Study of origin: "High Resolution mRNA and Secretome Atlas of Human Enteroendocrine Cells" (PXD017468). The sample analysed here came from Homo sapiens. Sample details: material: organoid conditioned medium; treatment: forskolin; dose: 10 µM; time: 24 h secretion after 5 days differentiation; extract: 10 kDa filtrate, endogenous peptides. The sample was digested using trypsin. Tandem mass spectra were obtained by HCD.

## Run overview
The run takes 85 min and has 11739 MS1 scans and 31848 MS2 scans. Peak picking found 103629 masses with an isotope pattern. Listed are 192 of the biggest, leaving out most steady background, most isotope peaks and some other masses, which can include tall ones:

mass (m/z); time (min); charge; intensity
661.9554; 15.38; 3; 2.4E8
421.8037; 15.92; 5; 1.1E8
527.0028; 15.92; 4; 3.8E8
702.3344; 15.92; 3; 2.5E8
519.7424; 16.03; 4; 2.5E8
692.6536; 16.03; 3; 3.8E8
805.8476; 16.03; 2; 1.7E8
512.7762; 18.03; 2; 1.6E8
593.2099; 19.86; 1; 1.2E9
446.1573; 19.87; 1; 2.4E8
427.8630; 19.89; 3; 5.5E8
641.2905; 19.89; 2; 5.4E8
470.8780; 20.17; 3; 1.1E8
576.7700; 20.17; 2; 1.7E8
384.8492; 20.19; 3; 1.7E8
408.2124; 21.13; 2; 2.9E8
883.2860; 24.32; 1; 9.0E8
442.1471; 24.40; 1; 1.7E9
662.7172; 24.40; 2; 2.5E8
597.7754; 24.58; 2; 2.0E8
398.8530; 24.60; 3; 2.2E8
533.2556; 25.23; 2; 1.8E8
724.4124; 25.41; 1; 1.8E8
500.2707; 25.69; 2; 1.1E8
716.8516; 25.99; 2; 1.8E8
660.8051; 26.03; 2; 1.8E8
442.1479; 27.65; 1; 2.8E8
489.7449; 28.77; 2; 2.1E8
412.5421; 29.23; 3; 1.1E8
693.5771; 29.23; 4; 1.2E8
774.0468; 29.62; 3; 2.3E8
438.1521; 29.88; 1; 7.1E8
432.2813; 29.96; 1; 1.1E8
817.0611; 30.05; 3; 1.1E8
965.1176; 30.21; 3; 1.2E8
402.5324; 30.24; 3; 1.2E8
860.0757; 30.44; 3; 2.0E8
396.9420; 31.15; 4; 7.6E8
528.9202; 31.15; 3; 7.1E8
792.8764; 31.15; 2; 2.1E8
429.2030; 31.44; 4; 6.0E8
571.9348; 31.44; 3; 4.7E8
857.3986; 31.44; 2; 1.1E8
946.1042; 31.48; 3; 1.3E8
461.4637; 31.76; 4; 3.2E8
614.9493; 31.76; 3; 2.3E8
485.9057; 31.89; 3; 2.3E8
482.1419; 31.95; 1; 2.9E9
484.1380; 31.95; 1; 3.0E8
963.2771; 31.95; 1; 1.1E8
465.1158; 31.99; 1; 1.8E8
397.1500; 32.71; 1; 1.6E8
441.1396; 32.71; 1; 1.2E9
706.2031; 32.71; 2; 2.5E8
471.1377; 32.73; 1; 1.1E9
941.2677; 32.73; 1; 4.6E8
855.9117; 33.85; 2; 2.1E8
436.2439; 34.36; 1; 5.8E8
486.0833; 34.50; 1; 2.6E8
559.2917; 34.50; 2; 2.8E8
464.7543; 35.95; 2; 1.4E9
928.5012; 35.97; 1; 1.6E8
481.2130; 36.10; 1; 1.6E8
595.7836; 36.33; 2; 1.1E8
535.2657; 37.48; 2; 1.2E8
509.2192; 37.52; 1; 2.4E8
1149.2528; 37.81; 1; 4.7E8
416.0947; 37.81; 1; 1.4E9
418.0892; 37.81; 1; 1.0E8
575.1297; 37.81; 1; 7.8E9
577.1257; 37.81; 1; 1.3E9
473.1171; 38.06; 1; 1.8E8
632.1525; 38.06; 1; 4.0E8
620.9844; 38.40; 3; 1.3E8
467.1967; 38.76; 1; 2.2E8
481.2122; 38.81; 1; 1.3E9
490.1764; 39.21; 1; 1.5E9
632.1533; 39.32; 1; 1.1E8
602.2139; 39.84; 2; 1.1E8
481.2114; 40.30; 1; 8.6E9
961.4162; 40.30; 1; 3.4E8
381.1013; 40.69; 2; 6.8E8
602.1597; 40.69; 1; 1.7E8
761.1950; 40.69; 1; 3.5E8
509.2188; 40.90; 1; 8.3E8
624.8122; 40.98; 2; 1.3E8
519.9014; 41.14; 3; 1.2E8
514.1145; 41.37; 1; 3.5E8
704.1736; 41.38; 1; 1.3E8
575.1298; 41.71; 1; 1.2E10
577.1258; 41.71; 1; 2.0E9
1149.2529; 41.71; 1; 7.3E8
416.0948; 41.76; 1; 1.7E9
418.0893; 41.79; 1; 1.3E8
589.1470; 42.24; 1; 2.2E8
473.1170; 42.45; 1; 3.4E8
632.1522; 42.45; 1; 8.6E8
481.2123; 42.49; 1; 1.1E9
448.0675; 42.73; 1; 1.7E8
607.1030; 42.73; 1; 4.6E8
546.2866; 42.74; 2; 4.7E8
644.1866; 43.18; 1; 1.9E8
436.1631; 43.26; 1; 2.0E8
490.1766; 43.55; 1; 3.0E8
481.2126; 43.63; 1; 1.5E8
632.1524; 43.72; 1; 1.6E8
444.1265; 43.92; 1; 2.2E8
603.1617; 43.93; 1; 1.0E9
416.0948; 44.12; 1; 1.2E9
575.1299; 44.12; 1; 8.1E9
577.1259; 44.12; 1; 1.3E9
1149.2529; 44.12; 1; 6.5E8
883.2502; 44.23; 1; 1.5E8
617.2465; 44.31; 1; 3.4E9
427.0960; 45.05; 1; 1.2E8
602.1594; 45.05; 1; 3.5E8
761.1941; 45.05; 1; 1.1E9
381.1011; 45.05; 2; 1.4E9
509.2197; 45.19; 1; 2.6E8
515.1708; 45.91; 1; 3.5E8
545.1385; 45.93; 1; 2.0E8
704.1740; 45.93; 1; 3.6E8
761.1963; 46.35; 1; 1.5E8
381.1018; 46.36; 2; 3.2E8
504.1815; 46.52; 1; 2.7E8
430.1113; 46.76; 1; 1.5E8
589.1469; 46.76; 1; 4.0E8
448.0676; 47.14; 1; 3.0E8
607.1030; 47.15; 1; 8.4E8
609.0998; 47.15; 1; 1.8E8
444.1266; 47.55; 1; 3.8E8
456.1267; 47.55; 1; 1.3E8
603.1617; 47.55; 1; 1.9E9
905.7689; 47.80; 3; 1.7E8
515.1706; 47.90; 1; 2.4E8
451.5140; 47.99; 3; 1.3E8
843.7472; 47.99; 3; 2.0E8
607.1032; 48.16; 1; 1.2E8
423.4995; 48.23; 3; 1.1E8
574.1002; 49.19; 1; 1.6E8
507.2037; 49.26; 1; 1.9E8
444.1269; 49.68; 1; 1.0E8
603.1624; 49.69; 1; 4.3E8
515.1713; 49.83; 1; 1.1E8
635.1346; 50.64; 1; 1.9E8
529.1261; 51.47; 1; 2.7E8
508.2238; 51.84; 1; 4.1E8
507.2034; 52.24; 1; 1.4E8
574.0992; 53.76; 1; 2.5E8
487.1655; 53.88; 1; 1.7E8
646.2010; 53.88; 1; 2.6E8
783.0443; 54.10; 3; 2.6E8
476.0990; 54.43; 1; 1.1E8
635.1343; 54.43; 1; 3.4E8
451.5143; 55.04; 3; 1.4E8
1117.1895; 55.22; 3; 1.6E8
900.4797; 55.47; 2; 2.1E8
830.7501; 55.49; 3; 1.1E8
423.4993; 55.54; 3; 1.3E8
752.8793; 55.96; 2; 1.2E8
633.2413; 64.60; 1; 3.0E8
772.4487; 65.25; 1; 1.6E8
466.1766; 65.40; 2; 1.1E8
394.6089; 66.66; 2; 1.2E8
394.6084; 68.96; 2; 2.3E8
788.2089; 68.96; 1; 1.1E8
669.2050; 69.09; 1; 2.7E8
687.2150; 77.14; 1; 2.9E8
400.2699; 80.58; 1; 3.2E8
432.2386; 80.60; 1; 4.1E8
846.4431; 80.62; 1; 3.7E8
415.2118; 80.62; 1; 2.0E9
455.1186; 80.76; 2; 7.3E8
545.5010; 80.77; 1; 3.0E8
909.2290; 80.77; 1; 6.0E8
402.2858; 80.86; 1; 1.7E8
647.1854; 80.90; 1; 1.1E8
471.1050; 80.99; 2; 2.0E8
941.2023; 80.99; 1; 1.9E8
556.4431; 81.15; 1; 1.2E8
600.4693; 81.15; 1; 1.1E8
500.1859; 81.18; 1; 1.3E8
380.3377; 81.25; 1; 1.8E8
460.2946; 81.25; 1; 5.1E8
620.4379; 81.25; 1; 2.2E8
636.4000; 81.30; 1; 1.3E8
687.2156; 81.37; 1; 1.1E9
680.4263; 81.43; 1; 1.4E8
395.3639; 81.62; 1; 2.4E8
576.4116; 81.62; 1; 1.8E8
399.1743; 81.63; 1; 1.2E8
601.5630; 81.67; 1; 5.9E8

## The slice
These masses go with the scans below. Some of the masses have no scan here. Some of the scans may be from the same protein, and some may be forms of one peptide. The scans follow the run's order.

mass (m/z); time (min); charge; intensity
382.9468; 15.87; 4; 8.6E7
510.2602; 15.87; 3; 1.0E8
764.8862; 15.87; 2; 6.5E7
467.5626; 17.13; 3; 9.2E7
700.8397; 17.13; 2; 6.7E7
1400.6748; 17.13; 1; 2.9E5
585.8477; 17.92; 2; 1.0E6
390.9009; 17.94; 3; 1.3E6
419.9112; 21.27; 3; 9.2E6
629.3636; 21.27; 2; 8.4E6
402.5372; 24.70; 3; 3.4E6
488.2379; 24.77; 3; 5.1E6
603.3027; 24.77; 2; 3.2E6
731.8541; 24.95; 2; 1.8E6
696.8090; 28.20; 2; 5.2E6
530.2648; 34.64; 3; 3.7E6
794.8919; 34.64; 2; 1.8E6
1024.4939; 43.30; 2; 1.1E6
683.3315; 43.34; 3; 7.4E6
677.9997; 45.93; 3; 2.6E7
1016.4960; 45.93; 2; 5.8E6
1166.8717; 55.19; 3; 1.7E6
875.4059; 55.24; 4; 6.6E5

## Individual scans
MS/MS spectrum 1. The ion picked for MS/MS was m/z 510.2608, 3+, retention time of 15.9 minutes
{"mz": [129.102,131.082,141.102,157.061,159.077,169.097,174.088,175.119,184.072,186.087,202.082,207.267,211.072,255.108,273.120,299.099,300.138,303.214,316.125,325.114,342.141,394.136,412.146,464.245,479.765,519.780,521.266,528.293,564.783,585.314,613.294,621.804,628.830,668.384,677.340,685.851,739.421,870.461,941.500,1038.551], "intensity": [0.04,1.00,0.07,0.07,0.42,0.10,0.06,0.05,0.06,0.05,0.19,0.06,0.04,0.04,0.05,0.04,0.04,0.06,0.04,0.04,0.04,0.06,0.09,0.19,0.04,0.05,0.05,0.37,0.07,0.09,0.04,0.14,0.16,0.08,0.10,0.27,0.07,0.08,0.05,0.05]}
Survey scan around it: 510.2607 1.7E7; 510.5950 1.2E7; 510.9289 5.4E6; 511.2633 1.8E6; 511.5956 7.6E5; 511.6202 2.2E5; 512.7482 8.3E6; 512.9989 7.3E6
Annotated peaks: 303.21 y2+ +RK | 479.77 y8++ | 528.29 y9++ +P | 585.31 y10++ +N | 628.83 y11++ +S | 685.85 y12++ +N | 159.08 b2+ +SA | 273.12 b3+ +N | 129.10 y1-H2O+ | 668.38 y5-NH3+ | 739.42 y6-NH3+ | 870.46 y7-NH3+ | 941.50 y8-NH3+ | 1038.55 y9-NH3+ | 519.78 y9-NH3++ | 677.34 y12-NH3++ | 255.11 b3-H2O+ | 342.14 b4-H2O+ | 131.08 a2+ | 141.10 internal-PA-CO | 169.10 internal-PA | 174.09 internal-NS-CO | 184.07 internal-NS-H2O | 186.09 internal-AN | 202.08 internal-NS | 300.14 internal-PAM | 316.13 internal-NSN
Match: SANSNPAMAPRERK (90%)
Protein: Somatostatin (SST, P61278)

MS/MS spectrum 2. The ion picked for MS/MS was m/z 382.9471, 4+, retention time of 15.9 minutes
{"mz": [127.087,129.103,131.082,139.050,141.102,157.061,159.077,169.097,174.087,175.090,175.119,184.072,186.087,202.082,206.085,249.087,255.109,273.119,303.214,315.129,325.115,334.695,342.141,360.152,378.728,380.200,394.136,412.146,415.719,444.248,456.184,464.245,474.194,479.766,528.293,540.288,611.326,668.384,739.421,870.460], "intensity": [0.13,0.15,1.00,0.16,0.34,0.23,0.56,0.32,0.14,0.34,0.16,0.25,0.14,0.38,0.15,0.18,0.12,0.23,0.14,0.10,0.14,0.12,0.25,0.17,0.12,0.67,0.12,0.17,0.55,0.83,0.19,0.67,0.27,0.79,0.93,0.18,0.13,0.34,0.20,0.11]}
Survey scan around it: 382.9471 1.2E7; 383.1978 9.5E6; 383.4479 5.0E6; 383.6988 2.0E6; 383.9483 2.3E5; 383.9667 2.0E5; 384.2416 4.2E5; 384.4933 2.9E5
The same neutral mass as scan 1, at another charge and at about the same time. Shared peaks include scan 1's b2+, b3+, y2+, y8++ and y9++.
Annotated peaks: 303.21 y2+ +RK | 378.73 y6++ | 444.25 y7++ +M | 479.77 y8++ +A | 528.29 y9++ +P | 159.08 b2+ +SA | 273.12 b3+ +N | 360.15 b4+ +S | 474.19 b5+ +N | 129.10 y1-H2O+ | 668.38 y5-NH3+ | 334.70 y5-NH3++ | 739.42 y6-NH3+ | 870.46 y7-NH3+ | 255.11 b3-H2O+ | 342.14 b4-H2O+ | 456.18 b5-H2O+ | 131.08 a2+ | 141.10 internal-PA-CO | 169.10 internal-PA | 174.09 internal-NS-CO | 184.07 internal-NS-H2O | 186.09 internal-AN | 202.08 internal-NS
Match: SANSNPAMAPRERK (99%)
Protein: Somatostatin (SST, P61278)

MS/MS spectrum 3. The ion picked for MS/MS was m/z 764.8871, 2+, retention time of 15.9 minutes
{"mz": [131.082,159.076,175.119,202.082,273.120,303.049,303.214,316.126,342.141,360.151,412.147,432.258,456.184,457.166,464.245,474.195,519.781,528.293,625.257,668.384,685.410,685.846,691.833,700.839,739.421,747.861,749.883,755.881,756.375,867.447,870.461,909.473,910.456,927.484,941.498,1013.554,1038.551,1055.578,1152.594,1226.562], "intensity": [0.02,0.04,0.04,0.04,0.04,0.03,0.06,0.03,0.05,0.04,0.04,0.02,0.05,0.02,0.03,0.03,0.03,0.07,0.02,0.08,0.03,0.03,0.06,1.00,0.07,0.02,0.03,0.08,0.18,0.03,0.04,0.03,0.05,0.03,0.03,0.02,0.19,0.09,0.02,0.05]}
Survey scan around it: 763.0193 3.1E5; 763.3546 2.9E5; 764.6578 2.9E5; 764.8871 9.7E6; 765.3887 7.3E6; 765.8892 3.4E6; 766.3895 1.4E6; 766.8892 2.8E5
The same neutral mass as scan 2, at another charge and at about the same time. The peaks in common include that scan's b2+, b3+, b4+, b5+, y2+ and y9++.
Annotated peaks: 303.21 y2+ +RK | 432.26 y3+ +E | 685.41 y5+ +PR | 1055.58 y9+ | 528.29 y9++ | 685.85 y12++ +NSN | 159.08 b2+ +SA | 273.12 b3+ +N | 360.15 b4+ +S | 474.20 b5+ +N | 1226.56 b12+ | 691.83 b13++ +R | 668.38 y5-NH3+ | 739.42 y6-NH3+ | 870.46 y7-NH3+ | 941.50 y8-NH3+ | 1038.55 y9-NH3+ | 519.78 y9-NH3++ | 1152.59 y10-NH3+ | 342.14 b4-H2O+ | 456.18 b5-H2O+ | 457.17 b5-NH3+ | 625.26 b7-NH3+ | 131.08 a2+ | 755.88 parent-H2O++ | 756.38 parent-NH3++ | 202.08 internal-NS | 316.13 internal-NSN
Match: SANSNPAMAPRERK (99%)
Protein: Somatostatin (SST, P61278)

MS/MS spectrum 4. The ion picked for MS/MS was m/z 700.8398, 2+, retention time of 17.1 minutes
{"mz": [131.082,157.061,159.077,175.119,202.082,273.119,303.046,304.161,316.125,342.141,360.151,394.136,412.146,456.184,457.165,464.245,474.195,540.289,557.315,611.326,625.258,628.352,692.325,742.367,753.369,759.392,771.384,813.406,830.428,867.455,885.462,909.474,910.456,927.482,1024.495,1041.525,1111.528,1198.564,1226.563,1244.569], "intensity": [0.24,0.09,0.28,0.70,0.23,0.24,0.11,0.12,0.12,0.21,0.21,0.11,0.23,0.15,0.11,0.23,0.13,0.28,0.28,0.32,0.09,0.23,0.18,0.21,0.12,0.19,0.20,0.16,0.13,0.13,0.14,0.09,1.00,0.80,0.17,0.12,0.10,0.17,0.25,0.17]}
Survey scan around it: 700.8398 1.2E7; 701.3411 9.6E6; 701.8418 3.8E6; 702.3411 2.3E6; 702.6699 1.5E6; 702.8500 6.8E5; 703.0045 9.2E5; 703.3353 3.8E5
Relative to scan 2, the neutral mass is about 128.09 Da lighter. Recurring here: that scan's b2+, b3+, b4+ and b5+. Moved by the same mass, divided by the ion's charge: that scan's y2+ to 175.12 (y1+ here), y9++ to 464.25 (y8++ here).
Annotated peaks: 175.12 y1+ +R | 304.16 y2+ +E | 557.32 y4+ +PR | 628.35 y5+ +A | 759.39 y6+ +M | 830.43 y7+ +A | 927.48 y8+ +P | 464.25 y8++ | 1041.53 y9+ +N | 159.08 b2+ +SA | 273.12 b3+ +N | 360.15 b4+ +S | 474.20 b5+ +N | 1226.56 b12+ | 540.29 y4-NH3+ | 611.33 y5-NH3+ | 742.37 y6-NH3+ | 813.41 y7-NH3+ | 909.47 y8-H2O+ | 910.46 y8-NH3+ | 1024.50 y9-NH3+ | 1111.53 y10-NH3+ | 342.14 b4-H2O+ | 456.18 b5-H2O+ | 457.17 b5-NH3+ | 625.26 b7-NH3+ | 131.08 a2+ | 1198.56 a12+ | 692.33 parent-NH3++ | 202.08 internal-NS | 316.13 internal-NSN
Match: SANSNPAMAPRER (99%)
Protein: Somatostatin (SST, P61278)

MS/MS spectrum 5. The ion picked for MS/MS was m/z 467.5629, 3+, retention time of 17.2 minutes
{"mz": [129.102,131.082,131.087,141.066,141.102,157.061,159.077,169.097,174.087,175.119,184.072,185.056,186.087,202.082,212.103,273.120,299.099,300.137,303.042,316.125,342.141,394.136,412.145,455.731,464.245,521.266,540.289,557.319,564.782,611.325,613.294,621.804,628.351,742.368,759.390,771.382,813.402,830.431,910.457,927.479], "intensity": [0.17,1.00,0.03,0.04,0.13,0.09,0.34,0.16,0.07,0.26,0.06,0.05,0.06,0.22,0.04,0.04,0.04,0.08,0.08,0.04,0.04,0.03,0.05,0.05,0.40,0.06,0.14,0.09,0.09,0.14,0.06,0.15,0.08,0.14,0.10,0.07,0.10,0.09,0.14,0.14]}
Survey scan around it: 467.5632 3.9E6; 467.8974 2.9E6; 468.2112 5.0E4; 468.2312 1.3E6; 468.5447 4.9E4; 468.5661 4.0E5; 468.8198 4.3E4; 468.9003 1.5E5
Same neutral mass as scan 4, in a different charge state and at about the same time. Recurring here: scan 4's b3+, y1+, y4+, y5+, y6+, y7+, y8+ and y8++.
Annotated peaks: 175.12 y1+ +R | 557.32 y4+ +PRE | 628.35 y5+ +A | 759.39 y6+ +M | 830.43 y7+ +A | 927.48 y8+ +P | 464.25 y8++ | 521.27 y9++ +N | 564.78 y10++ +S | 621.80 y11++ +N | 159.08 b2+ +SA | 273.12 b3+ +N | 540.29 y4-NH3+ | 611.33 y5-NH3+ | 742.37 y6-NH3+ | 813.40 y7-NH3+ | 910.46 y8-NH3+ | 455.73 y8-NH3++ | 613.29 y11-NH3++ | 141.07 b2-H2O+ | 342.14 b4-H2O+ | 131.08 a2+ | 141.10 internal-PA-CO | 169.10 internal-PA | 174.09 internal-NS-CO | 184.07 internal-NS-H2O | 186.09 internal-AN | 202.08 internal-NS | 212.10 internal-NP | 300.14 internal-PAM | 316.13 internal-NSN
Match: SANSNPAMAPRER (99%)
Protein: Somatostatin (SST, P61278)

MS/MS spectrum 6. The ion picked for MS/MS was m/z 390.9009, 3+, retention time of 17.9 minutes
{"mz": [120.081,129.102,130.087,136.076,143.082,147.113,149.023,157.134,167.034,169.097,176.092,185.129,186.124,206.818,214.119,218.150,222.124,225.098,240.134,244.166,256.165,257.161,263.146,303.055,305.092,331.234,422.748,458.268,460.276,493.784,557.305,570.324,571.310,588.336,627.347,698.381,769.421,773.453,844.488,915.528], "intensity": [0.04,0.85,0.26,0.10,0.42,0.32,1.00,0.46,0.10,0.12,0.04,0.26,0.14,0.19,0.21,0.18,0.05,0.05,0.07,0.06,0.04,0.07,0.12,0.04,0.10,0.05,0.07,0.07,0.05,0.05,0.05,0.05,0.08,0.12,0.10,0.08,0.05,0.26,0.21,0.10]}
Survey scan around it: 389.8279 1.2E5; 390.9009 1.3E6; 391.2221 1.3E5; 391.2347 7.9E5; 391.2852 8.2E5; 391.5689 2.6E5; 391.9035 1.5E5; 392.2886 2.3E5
Annotated peaks: 147.11 y1+ +K | 218.15 y2+ +A | 331.23 y3+ +L | 460.28 y4+ +E | 588.34 y5+ +Q | 773.45 y7+ +GK | 844.49 y8+ +A | 422.75 y8++ | 915.53 y9+ +A | 458.27 y9++ | 493.78 y10++ +A | 185.13 b2+ +LA | 256.17 b3+ +A | 129.10 y1-H2O+ | 130.09 y1-NH3+ | 570.32 y5-H2O+ | 571.31 y5-NH3+ | 157.13 a2+ | 214.12 internal-AAA | 257.16 internal-AGK
Match: LAAAAGKQELAK (99%)
Protein: Somatostatin (SST, P61278)

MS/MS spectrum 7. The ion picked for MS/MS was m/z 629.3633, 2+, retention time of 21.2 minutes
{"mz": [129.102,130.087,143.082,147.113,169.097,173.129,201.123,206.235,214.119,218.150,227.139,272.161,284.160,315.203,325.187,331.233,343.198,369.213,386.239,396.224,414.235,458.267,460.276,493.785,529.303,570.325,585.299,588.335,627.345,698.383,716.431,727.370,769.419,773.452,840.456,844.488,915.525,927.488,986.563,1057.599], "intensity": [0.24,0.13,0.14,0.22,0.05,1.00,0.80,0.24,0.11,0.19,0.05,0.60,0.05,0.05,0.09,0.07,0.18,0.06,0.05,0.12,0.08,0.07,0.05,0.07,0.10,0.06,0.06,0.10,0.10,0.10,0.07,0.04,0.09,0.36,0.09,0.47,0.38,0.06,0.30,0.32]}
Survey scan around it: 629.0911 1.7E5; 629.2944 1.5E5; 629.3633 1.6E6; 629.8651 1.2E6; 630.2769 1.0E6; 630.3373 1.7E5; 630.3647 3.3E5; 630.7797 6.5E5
Compared with scan 6, this peptide measures about 87.03 Da heavier. Shared peaks include that scan's y3+, y4+, y5+, y7+, y8+, y9+, y9++ and y10++. Shifted by that mass: scan 6's b2+ to 272.16 (b3+ here), b3+ to 343.20 (b4+ here).
Annotated peaks: 147.11 y1+ +K | 218.15 y2+ +A | 331.23 y3+ +L | 460.28 y4+ +E | 588.34 y5+ +Q | 716.43 y6+ +K | 773.45 y7+ +G | 844.49 y8+ +A | 915.53 y9+ +A | 458.27 y9++ | 986.56 y10+ +A | 493.79 y10++ | 1057.60 y11+ +A | 529.30 y11++ | 201.12 b2+ +SL | 272.16 b3+ +A | 343.20 b4+ +A | 414.24 b5+ +A | 927.49 b10+ | 129.10 y1-H2O+ | 130.09 y1-NH3+ | 570.33 y5-H2O+ | 325.19 b4-H2O+ | 396.22 b5-H2O+ | 173.13 a2+ | 315.20 a4+ | 386.24 a5+ | 143.08 internal-AA | 214.12 internal-AAA
Match: SLAAAAGKQELAK (99%)
Protein: Somatostatin (SST, P61278)

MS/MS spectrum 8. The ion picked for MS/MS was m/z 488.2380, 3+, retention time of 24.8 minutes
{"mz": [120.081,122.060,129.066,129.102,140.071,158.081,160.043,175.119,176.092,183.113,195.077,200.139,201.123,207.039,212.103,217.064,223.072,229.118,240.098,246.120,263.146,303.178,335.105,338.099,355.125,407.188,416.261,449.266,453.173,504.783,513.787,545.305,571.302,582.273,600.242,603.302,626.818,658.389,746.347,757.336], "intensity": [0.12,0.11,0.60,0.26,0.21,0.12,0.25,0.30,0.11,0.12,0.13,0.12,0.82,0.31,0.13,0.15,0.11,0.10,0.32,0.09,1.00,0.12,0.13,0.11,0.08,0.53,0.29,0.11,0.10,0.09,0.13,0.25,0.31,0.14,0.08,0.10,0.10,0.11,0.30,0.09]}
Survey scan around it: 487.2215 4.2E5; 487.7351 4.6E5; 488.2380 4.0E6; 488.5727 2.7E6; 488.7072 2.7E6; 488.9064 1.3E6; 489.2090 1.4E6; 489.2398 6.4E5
Annotated peaks: 175.12 y1+ +R | 303.18 y2+ +Q | 416.26 y3+ +L | 545.31 y4+ +E | 658.39 y5+ +L | 603.30 y9++ | 571.30 y9-CH4SO++ | 240.10 b2-H2O+ | 355.13 b3-H2O+
Match: EQDEM[Oxidation]RLELQR (99%)
Protein: Somatostatin (SST, P61278)

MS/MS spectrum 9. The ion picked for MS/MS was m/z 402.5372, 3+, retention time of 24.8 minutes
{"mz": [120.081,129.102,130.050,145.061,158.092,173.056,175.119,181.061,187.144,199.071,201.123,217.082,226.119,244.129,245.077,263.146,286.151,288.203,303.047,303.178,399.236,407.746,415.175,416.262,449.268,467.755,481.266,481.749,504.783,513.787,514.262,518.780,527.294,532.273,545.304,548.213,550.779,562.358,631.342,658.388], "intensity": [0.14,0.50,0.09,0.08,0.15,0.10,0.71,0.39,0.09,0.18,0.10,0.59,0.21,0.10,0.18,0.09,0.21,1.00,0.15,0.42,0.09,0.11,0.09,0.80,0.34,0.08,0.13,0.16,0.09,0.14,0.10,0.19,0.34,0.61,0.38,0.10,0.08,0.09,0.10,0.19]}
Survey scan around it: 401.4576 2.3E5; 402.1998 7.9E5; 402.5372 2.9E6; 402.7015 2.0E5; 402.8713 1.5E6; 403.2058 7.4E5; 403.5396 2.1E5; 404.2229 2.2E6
Against scan 8, this peptide measures about 257.10 Da lighter. Shared peaks include that scan's y1+, y2+, y3+, y4+ and y5+.
Annotated peaks: 175.12 y1+ +R | 303.18 y2+ +Q | 416.26 y3+ +L | 545.30 y4+ +E | 658.39 y5+ +L | 407.75 y6++ +R | 481.27 y7++ +M[Oxidation] | 245.08 b2+ +DE | 548.21 b4+ +M[Oxidation]R | 158.09 y1-NH3+ | 286.15 y2-NH3+ | 399.24 y3-NH3+ | 527.29 y4-H2O+ | 449.27 y7-CH4SO++ | 217.08 a2+
Match: DEM[Oxidation]RLELQR (99%)
Protein: Somatostatin (SST, P61278)

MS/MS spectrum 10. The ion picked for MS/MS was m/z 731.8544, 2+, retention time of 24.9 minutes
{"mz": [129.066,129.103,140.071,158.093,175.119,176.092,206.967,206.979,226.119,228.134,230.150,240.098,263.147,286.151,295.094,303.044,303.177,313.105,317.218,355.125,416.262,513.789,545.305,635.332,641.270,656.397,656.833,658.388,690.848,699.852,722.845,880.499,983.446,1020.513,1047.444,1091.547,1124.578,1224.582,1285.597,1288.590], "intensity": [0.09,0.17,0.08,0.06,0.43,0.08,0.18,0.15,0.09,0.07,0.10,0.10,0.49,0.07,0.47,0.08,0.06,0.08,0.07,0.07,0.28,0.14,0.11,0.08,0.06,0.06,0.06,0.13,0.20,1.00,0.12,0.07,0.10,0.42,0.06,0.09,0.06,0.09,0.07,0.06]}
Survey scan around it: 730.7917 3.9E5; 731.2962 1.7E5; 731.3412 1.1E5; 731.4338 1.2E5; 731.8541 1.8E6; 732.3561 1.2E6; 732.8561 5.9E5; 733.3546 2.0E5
Same neutral mass as scan 8, at another charge and at about the same time. Shared peaks include scan 8's y1+, y2+, y3+, y4+ and y5+.
Annotated peaks: 175.12 y1+ +R | 303.18 y2+ +Q | 416.26 y3+ +L | 545.31 y4+ +E | 658.39 y5+ +L | 1047.44 b8+ | 1288.59 b10+ +LQ | 158.09 y1-NH3+ | 286.15 y2-NH3+ | 240.10 b2-H2O+ | 355.13 b3-H2O+ | 983.45 b8-CH4SO+ | 1224.58 b10-CH4SO+ | 699.85 parent-CH4SO++ | 722.85 parent-H2O++
Match: EQDEM[Oxidation]RLELQR (99%)
Protein: Somatostatin (SST, P61278)

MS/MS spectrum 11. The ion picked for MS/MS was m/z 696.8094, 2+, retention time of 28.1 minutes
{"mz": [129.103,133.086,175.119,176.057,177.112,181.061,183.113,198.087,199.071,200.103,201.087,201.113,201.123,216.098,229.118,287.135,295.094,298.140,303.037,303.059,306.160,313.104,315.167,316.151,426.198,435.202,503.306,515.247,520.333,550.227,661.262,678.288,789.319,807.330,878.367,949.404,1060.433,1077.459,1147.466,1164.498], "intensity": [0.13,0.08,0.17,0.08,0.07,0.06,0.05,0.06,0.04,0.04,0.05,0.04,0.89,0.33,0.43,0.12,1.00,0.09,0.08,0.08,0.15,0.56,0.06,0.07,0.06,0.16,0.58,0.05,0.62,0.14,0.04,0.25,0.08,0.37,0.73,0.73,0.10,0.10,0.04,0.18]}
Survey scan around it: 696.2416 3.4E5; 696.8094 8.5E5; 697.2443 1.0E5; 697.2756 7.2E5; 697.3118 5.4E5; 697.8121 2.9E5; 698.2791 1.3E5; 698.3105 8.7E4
Annotated peaks: 175.12 y1+ +R | 306.16 y2+ +M | 435.20 y3+ +E | 550.23 y4+ +D | 678.29 y5+ +Q | 807.33 y6+ +E | 878.37 y7+ +A | 949.40 y8+ +A | 1077.46 y9+ +Q | 1164.50 y10+ +S | 229.12 b2+ +DL | 316.15 b3+ +S | 515.25 b5+ +QA | 661.26 y5-NH3+ | 789.32 y6-H2O+ | 1060.43 y9-NH3+ | 1147.47 y10-NH3+ | 298.14 b3-H2O+ | 426.20 b4-H2O+ | 201.12 a2+ | 198.09 internal-SQ-H2O | 200.10 internal-QA | 201.09 internal-AE | 216.10 internal-SQ | 287.14 internal-SQA
Match: DLSQAAEQDEMR (99%)
Protein: Somatostatin (SST, P61278)

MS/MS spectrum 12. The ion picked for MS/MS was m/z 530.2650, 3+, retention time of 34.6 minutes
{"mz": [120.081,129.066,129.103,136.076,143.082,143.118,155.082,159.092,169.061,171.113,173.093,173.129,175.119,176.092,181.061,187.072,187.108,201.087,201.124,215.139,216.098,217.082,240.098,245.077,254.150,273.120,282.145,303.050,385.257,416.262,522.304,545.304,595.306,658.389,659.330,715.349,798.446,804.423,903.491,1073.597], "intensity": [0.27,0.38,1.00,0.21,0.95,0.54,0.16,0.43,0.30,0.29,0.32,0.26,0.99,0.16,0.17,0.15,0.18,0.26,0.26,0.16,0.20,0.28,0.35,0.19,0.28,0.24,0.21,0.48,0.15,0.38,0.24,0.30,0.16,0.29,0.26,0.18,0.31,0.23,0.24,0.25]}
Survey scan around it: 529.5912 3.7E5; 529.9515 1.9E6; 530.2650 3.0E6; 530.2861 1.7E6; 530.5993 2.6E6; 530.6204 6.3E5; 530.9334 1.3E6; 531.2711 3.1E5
Against scan 10, the neutral mass is about 126.08 Da heavier. The peaks in common include that scan's y1+, y3+, y4+ and y5+.
Annotated peaks: 175.12 y1+ +R | 416.26 y3+ +LQ | 545.30 y4+ +E | 658.39 y5+ +L | 595.31 y9++ | 659.33 y10++ +Q | 143.08 b2+ +AA
Match: AAEQDEMRLELQR (99%)
Protein: Somatostatin (SST, P61278)

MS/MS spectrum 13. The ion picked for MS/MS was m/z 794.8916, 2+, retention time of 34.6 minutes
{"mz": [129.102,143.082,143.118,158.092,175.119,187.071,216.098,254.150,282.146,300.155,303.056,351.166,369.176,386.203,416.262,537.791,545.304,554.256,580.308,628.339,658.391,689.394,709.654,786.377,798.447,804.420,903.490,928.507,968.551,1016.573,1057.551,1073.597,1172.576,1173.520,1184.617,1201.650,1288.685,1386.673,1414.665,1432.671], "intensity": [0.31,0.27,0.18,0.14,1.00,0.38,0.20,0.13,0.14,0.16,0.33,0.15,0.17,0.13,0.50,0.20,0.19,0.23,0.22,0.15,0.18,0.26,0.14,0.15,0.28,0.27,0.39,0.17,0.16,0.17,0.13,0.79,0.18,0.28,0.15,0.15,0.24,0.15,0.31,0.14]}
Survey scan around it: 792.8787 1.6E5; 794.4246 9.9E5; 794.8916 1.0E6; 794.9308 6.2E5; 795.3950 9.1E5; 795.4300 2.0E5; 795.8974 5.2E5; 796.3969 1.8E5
Same neutral mass as scan 12, in a different charge state and at about the same time. Recurring here: that scan's b2+, y1+, y3+, y4+ and y5+.
Annotated peaks: 175.12 y1+ +R | 416.26 y3+ +LQ | 545.30 y4+ +E | 658.39 y5+ +L | 537.79 y8++ +EMR | 143.08 b2+ +AA | 1173.52 b10+ | 1414.67 b12+ +LQ | 158.09 y1-NH3+ | 928.51 y7-NH3+ | 1057.55 y8-NH3+ | 1172.58 y9-NH3+ | 1386.67 a12+ | 786.38 parent-NH3++
Match: AAEQDEMRLELQR (99%)
Protein: Somatostatin (SST, P61278)

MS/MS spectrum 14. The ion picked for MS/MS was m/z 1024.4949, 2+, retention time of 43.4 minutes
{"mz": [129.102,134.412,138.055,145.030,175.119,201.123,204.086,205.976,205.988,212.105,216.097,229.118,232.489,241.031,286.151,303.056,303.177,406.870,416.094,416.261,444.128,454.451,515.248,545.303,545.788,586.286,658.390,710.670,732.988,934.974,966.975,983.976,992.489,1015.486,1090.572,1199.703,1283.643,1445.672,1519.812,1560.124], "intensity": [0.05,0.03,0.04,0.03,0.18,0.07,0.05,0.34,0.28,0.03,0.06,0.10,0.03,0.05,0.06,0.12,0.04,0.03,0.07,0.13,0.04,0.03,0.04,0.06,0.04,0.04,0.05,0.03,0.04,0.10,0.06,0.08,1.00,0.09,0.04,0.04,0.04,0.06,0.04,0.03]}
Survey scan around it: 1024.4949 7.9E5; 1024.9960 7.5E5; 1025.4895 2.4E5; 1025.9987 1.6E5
Compared with scan 10, the neutral mass is about 585.28 Da heavier. Recurring here: scan 10's y1+, y2+, y3+, y4+ and y5+.
Annotated peaks: 175.12 y1+ +R | 303.18 y2+ +Q | 416.26 y3+ +L | 545.30 y4+ +E | 658.39 y5+ +L | 1090.57 y8+ +EM[Oxidation]R | 545.79 y8++ | 966.98 y16++ | 229.12 b2+ +DL | 515.25 b5+ +SQA | 586.29 b6+ +A | 286.15 y2-NH3+ | 1445.67 y11-NH3+ | 934.97 y16-CH4SO++ | 201.12 a2+ | 992.49 parent-CH4SO++ | 1015.49 parent-H2O++
Match: DLSQAAEQDEM[Oxidation]RLELQR (99%)
Protein: Somatostatin (SST, P61278)

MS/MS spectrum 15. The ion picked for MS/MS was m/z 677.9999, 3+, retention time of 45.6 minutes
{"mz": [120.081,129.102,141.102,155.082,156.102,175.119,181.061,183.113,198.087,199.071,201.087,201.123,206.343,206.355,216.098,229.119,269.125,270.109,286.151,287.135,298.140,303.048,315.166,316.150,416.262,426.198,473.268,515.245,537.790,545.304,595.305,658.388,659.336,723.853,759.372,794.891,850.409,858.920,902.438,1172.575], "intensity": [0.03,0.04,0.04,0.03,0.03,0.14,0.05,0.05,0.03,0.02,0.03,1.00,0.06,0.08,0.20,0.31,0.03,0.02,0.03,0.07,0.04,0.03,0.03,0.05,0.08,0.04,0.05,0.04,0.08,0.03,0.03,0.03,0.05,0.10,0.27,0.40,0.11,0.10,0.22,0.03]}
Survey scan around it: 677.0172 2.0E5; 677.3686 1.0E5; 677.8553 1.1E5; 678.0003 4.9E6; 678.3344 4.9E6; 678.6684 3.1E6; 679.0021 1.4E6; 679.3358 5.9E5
Relative to scan 14, the neutral mass is about 16.00 Da lighter. Recurring here: that scan's b2+, b5+, y1+, y3+, y4+ and y5+. Shifted by that mass, divided by the ion's charge: that scan's y8++ to 537.79.
Annotated peaks: 175.12 y1+ +R | 416.26 y3+ +LQ | 545.30 y4+ +E | 658.39 y5+ +L | 473.27 y7++ +MR | 537.79 y8++ +E | 595.31 y9++ +D | 659.34 y10++ +Q | 723.85 y11++ +E | 759.37 y12++ +A | 794.89 y13++ +A | 858.92 y14++ +Q | 902.44 y15++ +S | 229.12 b2+ +DL | 316.15 b3+ +S | 515.25 b5+ +QA | 286.15 y2-NH3+ | 1172.58 y9-NH3+ | 850.41 y14-NH3++ | 298.14 b3-H2O+ | 426.20 b4-H2O+ | 201.12 a2+ | 198.09 internal-SQ-H2O | 201.09 internal-AE | 216.10 internal-SQ | 269.13 internal-SQA-H2O | 287.14 internal-SQA
Match: DLSQAAEQDEMRLELQR (99%)
Protein: Somatostatin (SST, P61278)

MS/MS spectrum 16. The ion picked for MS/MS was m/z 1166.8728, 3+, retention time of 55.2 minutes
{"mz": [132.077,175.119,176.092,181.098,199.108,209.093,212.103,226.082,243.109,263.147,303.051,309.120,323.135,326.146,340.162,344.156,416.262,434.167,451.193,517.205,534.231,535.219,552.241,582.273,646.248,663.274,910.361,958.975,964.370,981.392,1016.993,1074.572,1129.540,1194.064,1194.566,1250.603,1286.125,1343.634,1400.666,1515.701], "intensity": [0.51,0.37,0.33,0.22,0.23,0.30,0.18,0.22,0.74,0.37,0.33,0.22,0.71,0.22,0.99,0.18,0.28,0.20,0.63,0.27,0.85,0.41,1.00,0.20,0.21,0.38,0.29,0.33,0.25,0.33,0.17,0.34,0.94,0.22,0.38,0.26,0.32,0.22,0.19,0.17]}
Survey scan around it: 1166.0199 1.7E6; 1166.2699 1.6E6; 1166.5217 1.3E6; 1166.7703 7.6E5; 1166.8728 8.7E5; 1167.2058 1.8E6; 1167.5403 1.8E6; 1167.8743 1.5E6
Annotated peaks: 175.12 y1+ +R | 416.26 y3+ +LQ | 1074.57 y8+ | 958.98 y16++ | 1129.54 y19++ +PED | 1194.06 y20++ +E | 1250.60 y21++ +L | 1286.13 y22++ +A | 1343.63 y23++ +D | 1400.67 y24++ +N | 1515.70 y26++ +TE | 209.09 b2-H2O+ | 323.14 b3-H2O+ | 451.19 b4-H2O+ | 552.24 b5-H2O+ | 910.36 b8-H2O+ | 981.39 b9-H2O+ | 199.11 a2+ | 212.10 internal-PN | 243.11 internal-NQ | 326.15 internal-NQT-H2O | 340.16 internal-PNQ | 344.16 internal-NQT | 1194.57 y20++ isotope
Match: EPNQTENDALEPEDLSQAAEQDEMRLELQR (90%)
Protein: Somatostatin (SST, P61278)

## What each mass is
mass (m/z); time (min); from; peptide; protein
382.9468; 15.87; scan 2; SANSNPAMAPRERK; SST
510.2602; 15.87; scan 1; SANSNPAMAPRERK; SST
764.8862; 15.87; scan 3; SANSNPAMAPRERK; SST
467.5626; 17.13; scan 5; SANSNPAMAPRER; SST
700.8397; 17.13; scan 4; SANSNPAMAPRER; SST
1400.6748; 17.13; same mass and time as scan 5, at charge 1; SANSNPAMAPRER; SST
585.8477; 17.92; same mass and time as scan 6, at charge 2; LAAAAGKQELAK; SST
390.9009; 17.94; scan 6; LAAAAGKQELAK; SST
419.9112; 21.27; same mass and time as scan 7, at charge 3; SLAAAAGKQELAK; SST
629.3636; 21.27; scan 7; SLAAAAGKQELAK; SST
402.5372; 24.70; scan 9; DEM[Oxidation]RLELQR; SST
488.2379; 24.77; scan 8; EQDEM[Oxidation]RLELQR; SST
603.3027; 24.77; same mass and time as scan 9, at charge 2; DEM[Oxidation]RLELQR; SST
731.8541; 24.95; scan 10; EQDEM[Oxidation]RLELQR; SST
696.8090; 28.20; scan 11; DLSQAAEQDEMR; SST
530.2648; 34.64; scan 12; AAEQDEMRLELQR; SST
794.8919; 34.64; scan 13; AAEQDEMRLELQR; SST
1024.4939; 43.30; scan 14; DLSQAAEQDEM[Oxidation]RLELQR; SST
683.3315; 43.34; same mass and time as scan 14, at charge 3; DLSQAAEQDEM[Oxidation]RLELQR; SST
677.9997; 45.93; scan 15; DLSQAAEQDEMRLELQR; SST
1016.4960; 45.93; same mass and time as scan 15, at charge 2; DLSQAAEQDEMRLELQR; SST
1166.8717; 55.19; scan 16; EPNQTENDALEPEDLSQAAEQDEMRLELQR; SST
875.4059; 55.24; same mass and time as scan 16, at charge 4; EPNQTENDALEPEDLSQAAEQDEMRLELQR; SST

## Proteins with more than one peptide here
- Scans 1, 2, 3, 4, 5, 6, 7, 8, 9, 10, 11, 12, 13, 14, 15 and 16: 10 peptides of Somatostatin (SST, P61278). These scans cover residues 38-50 and 59-102 of its 116 residues.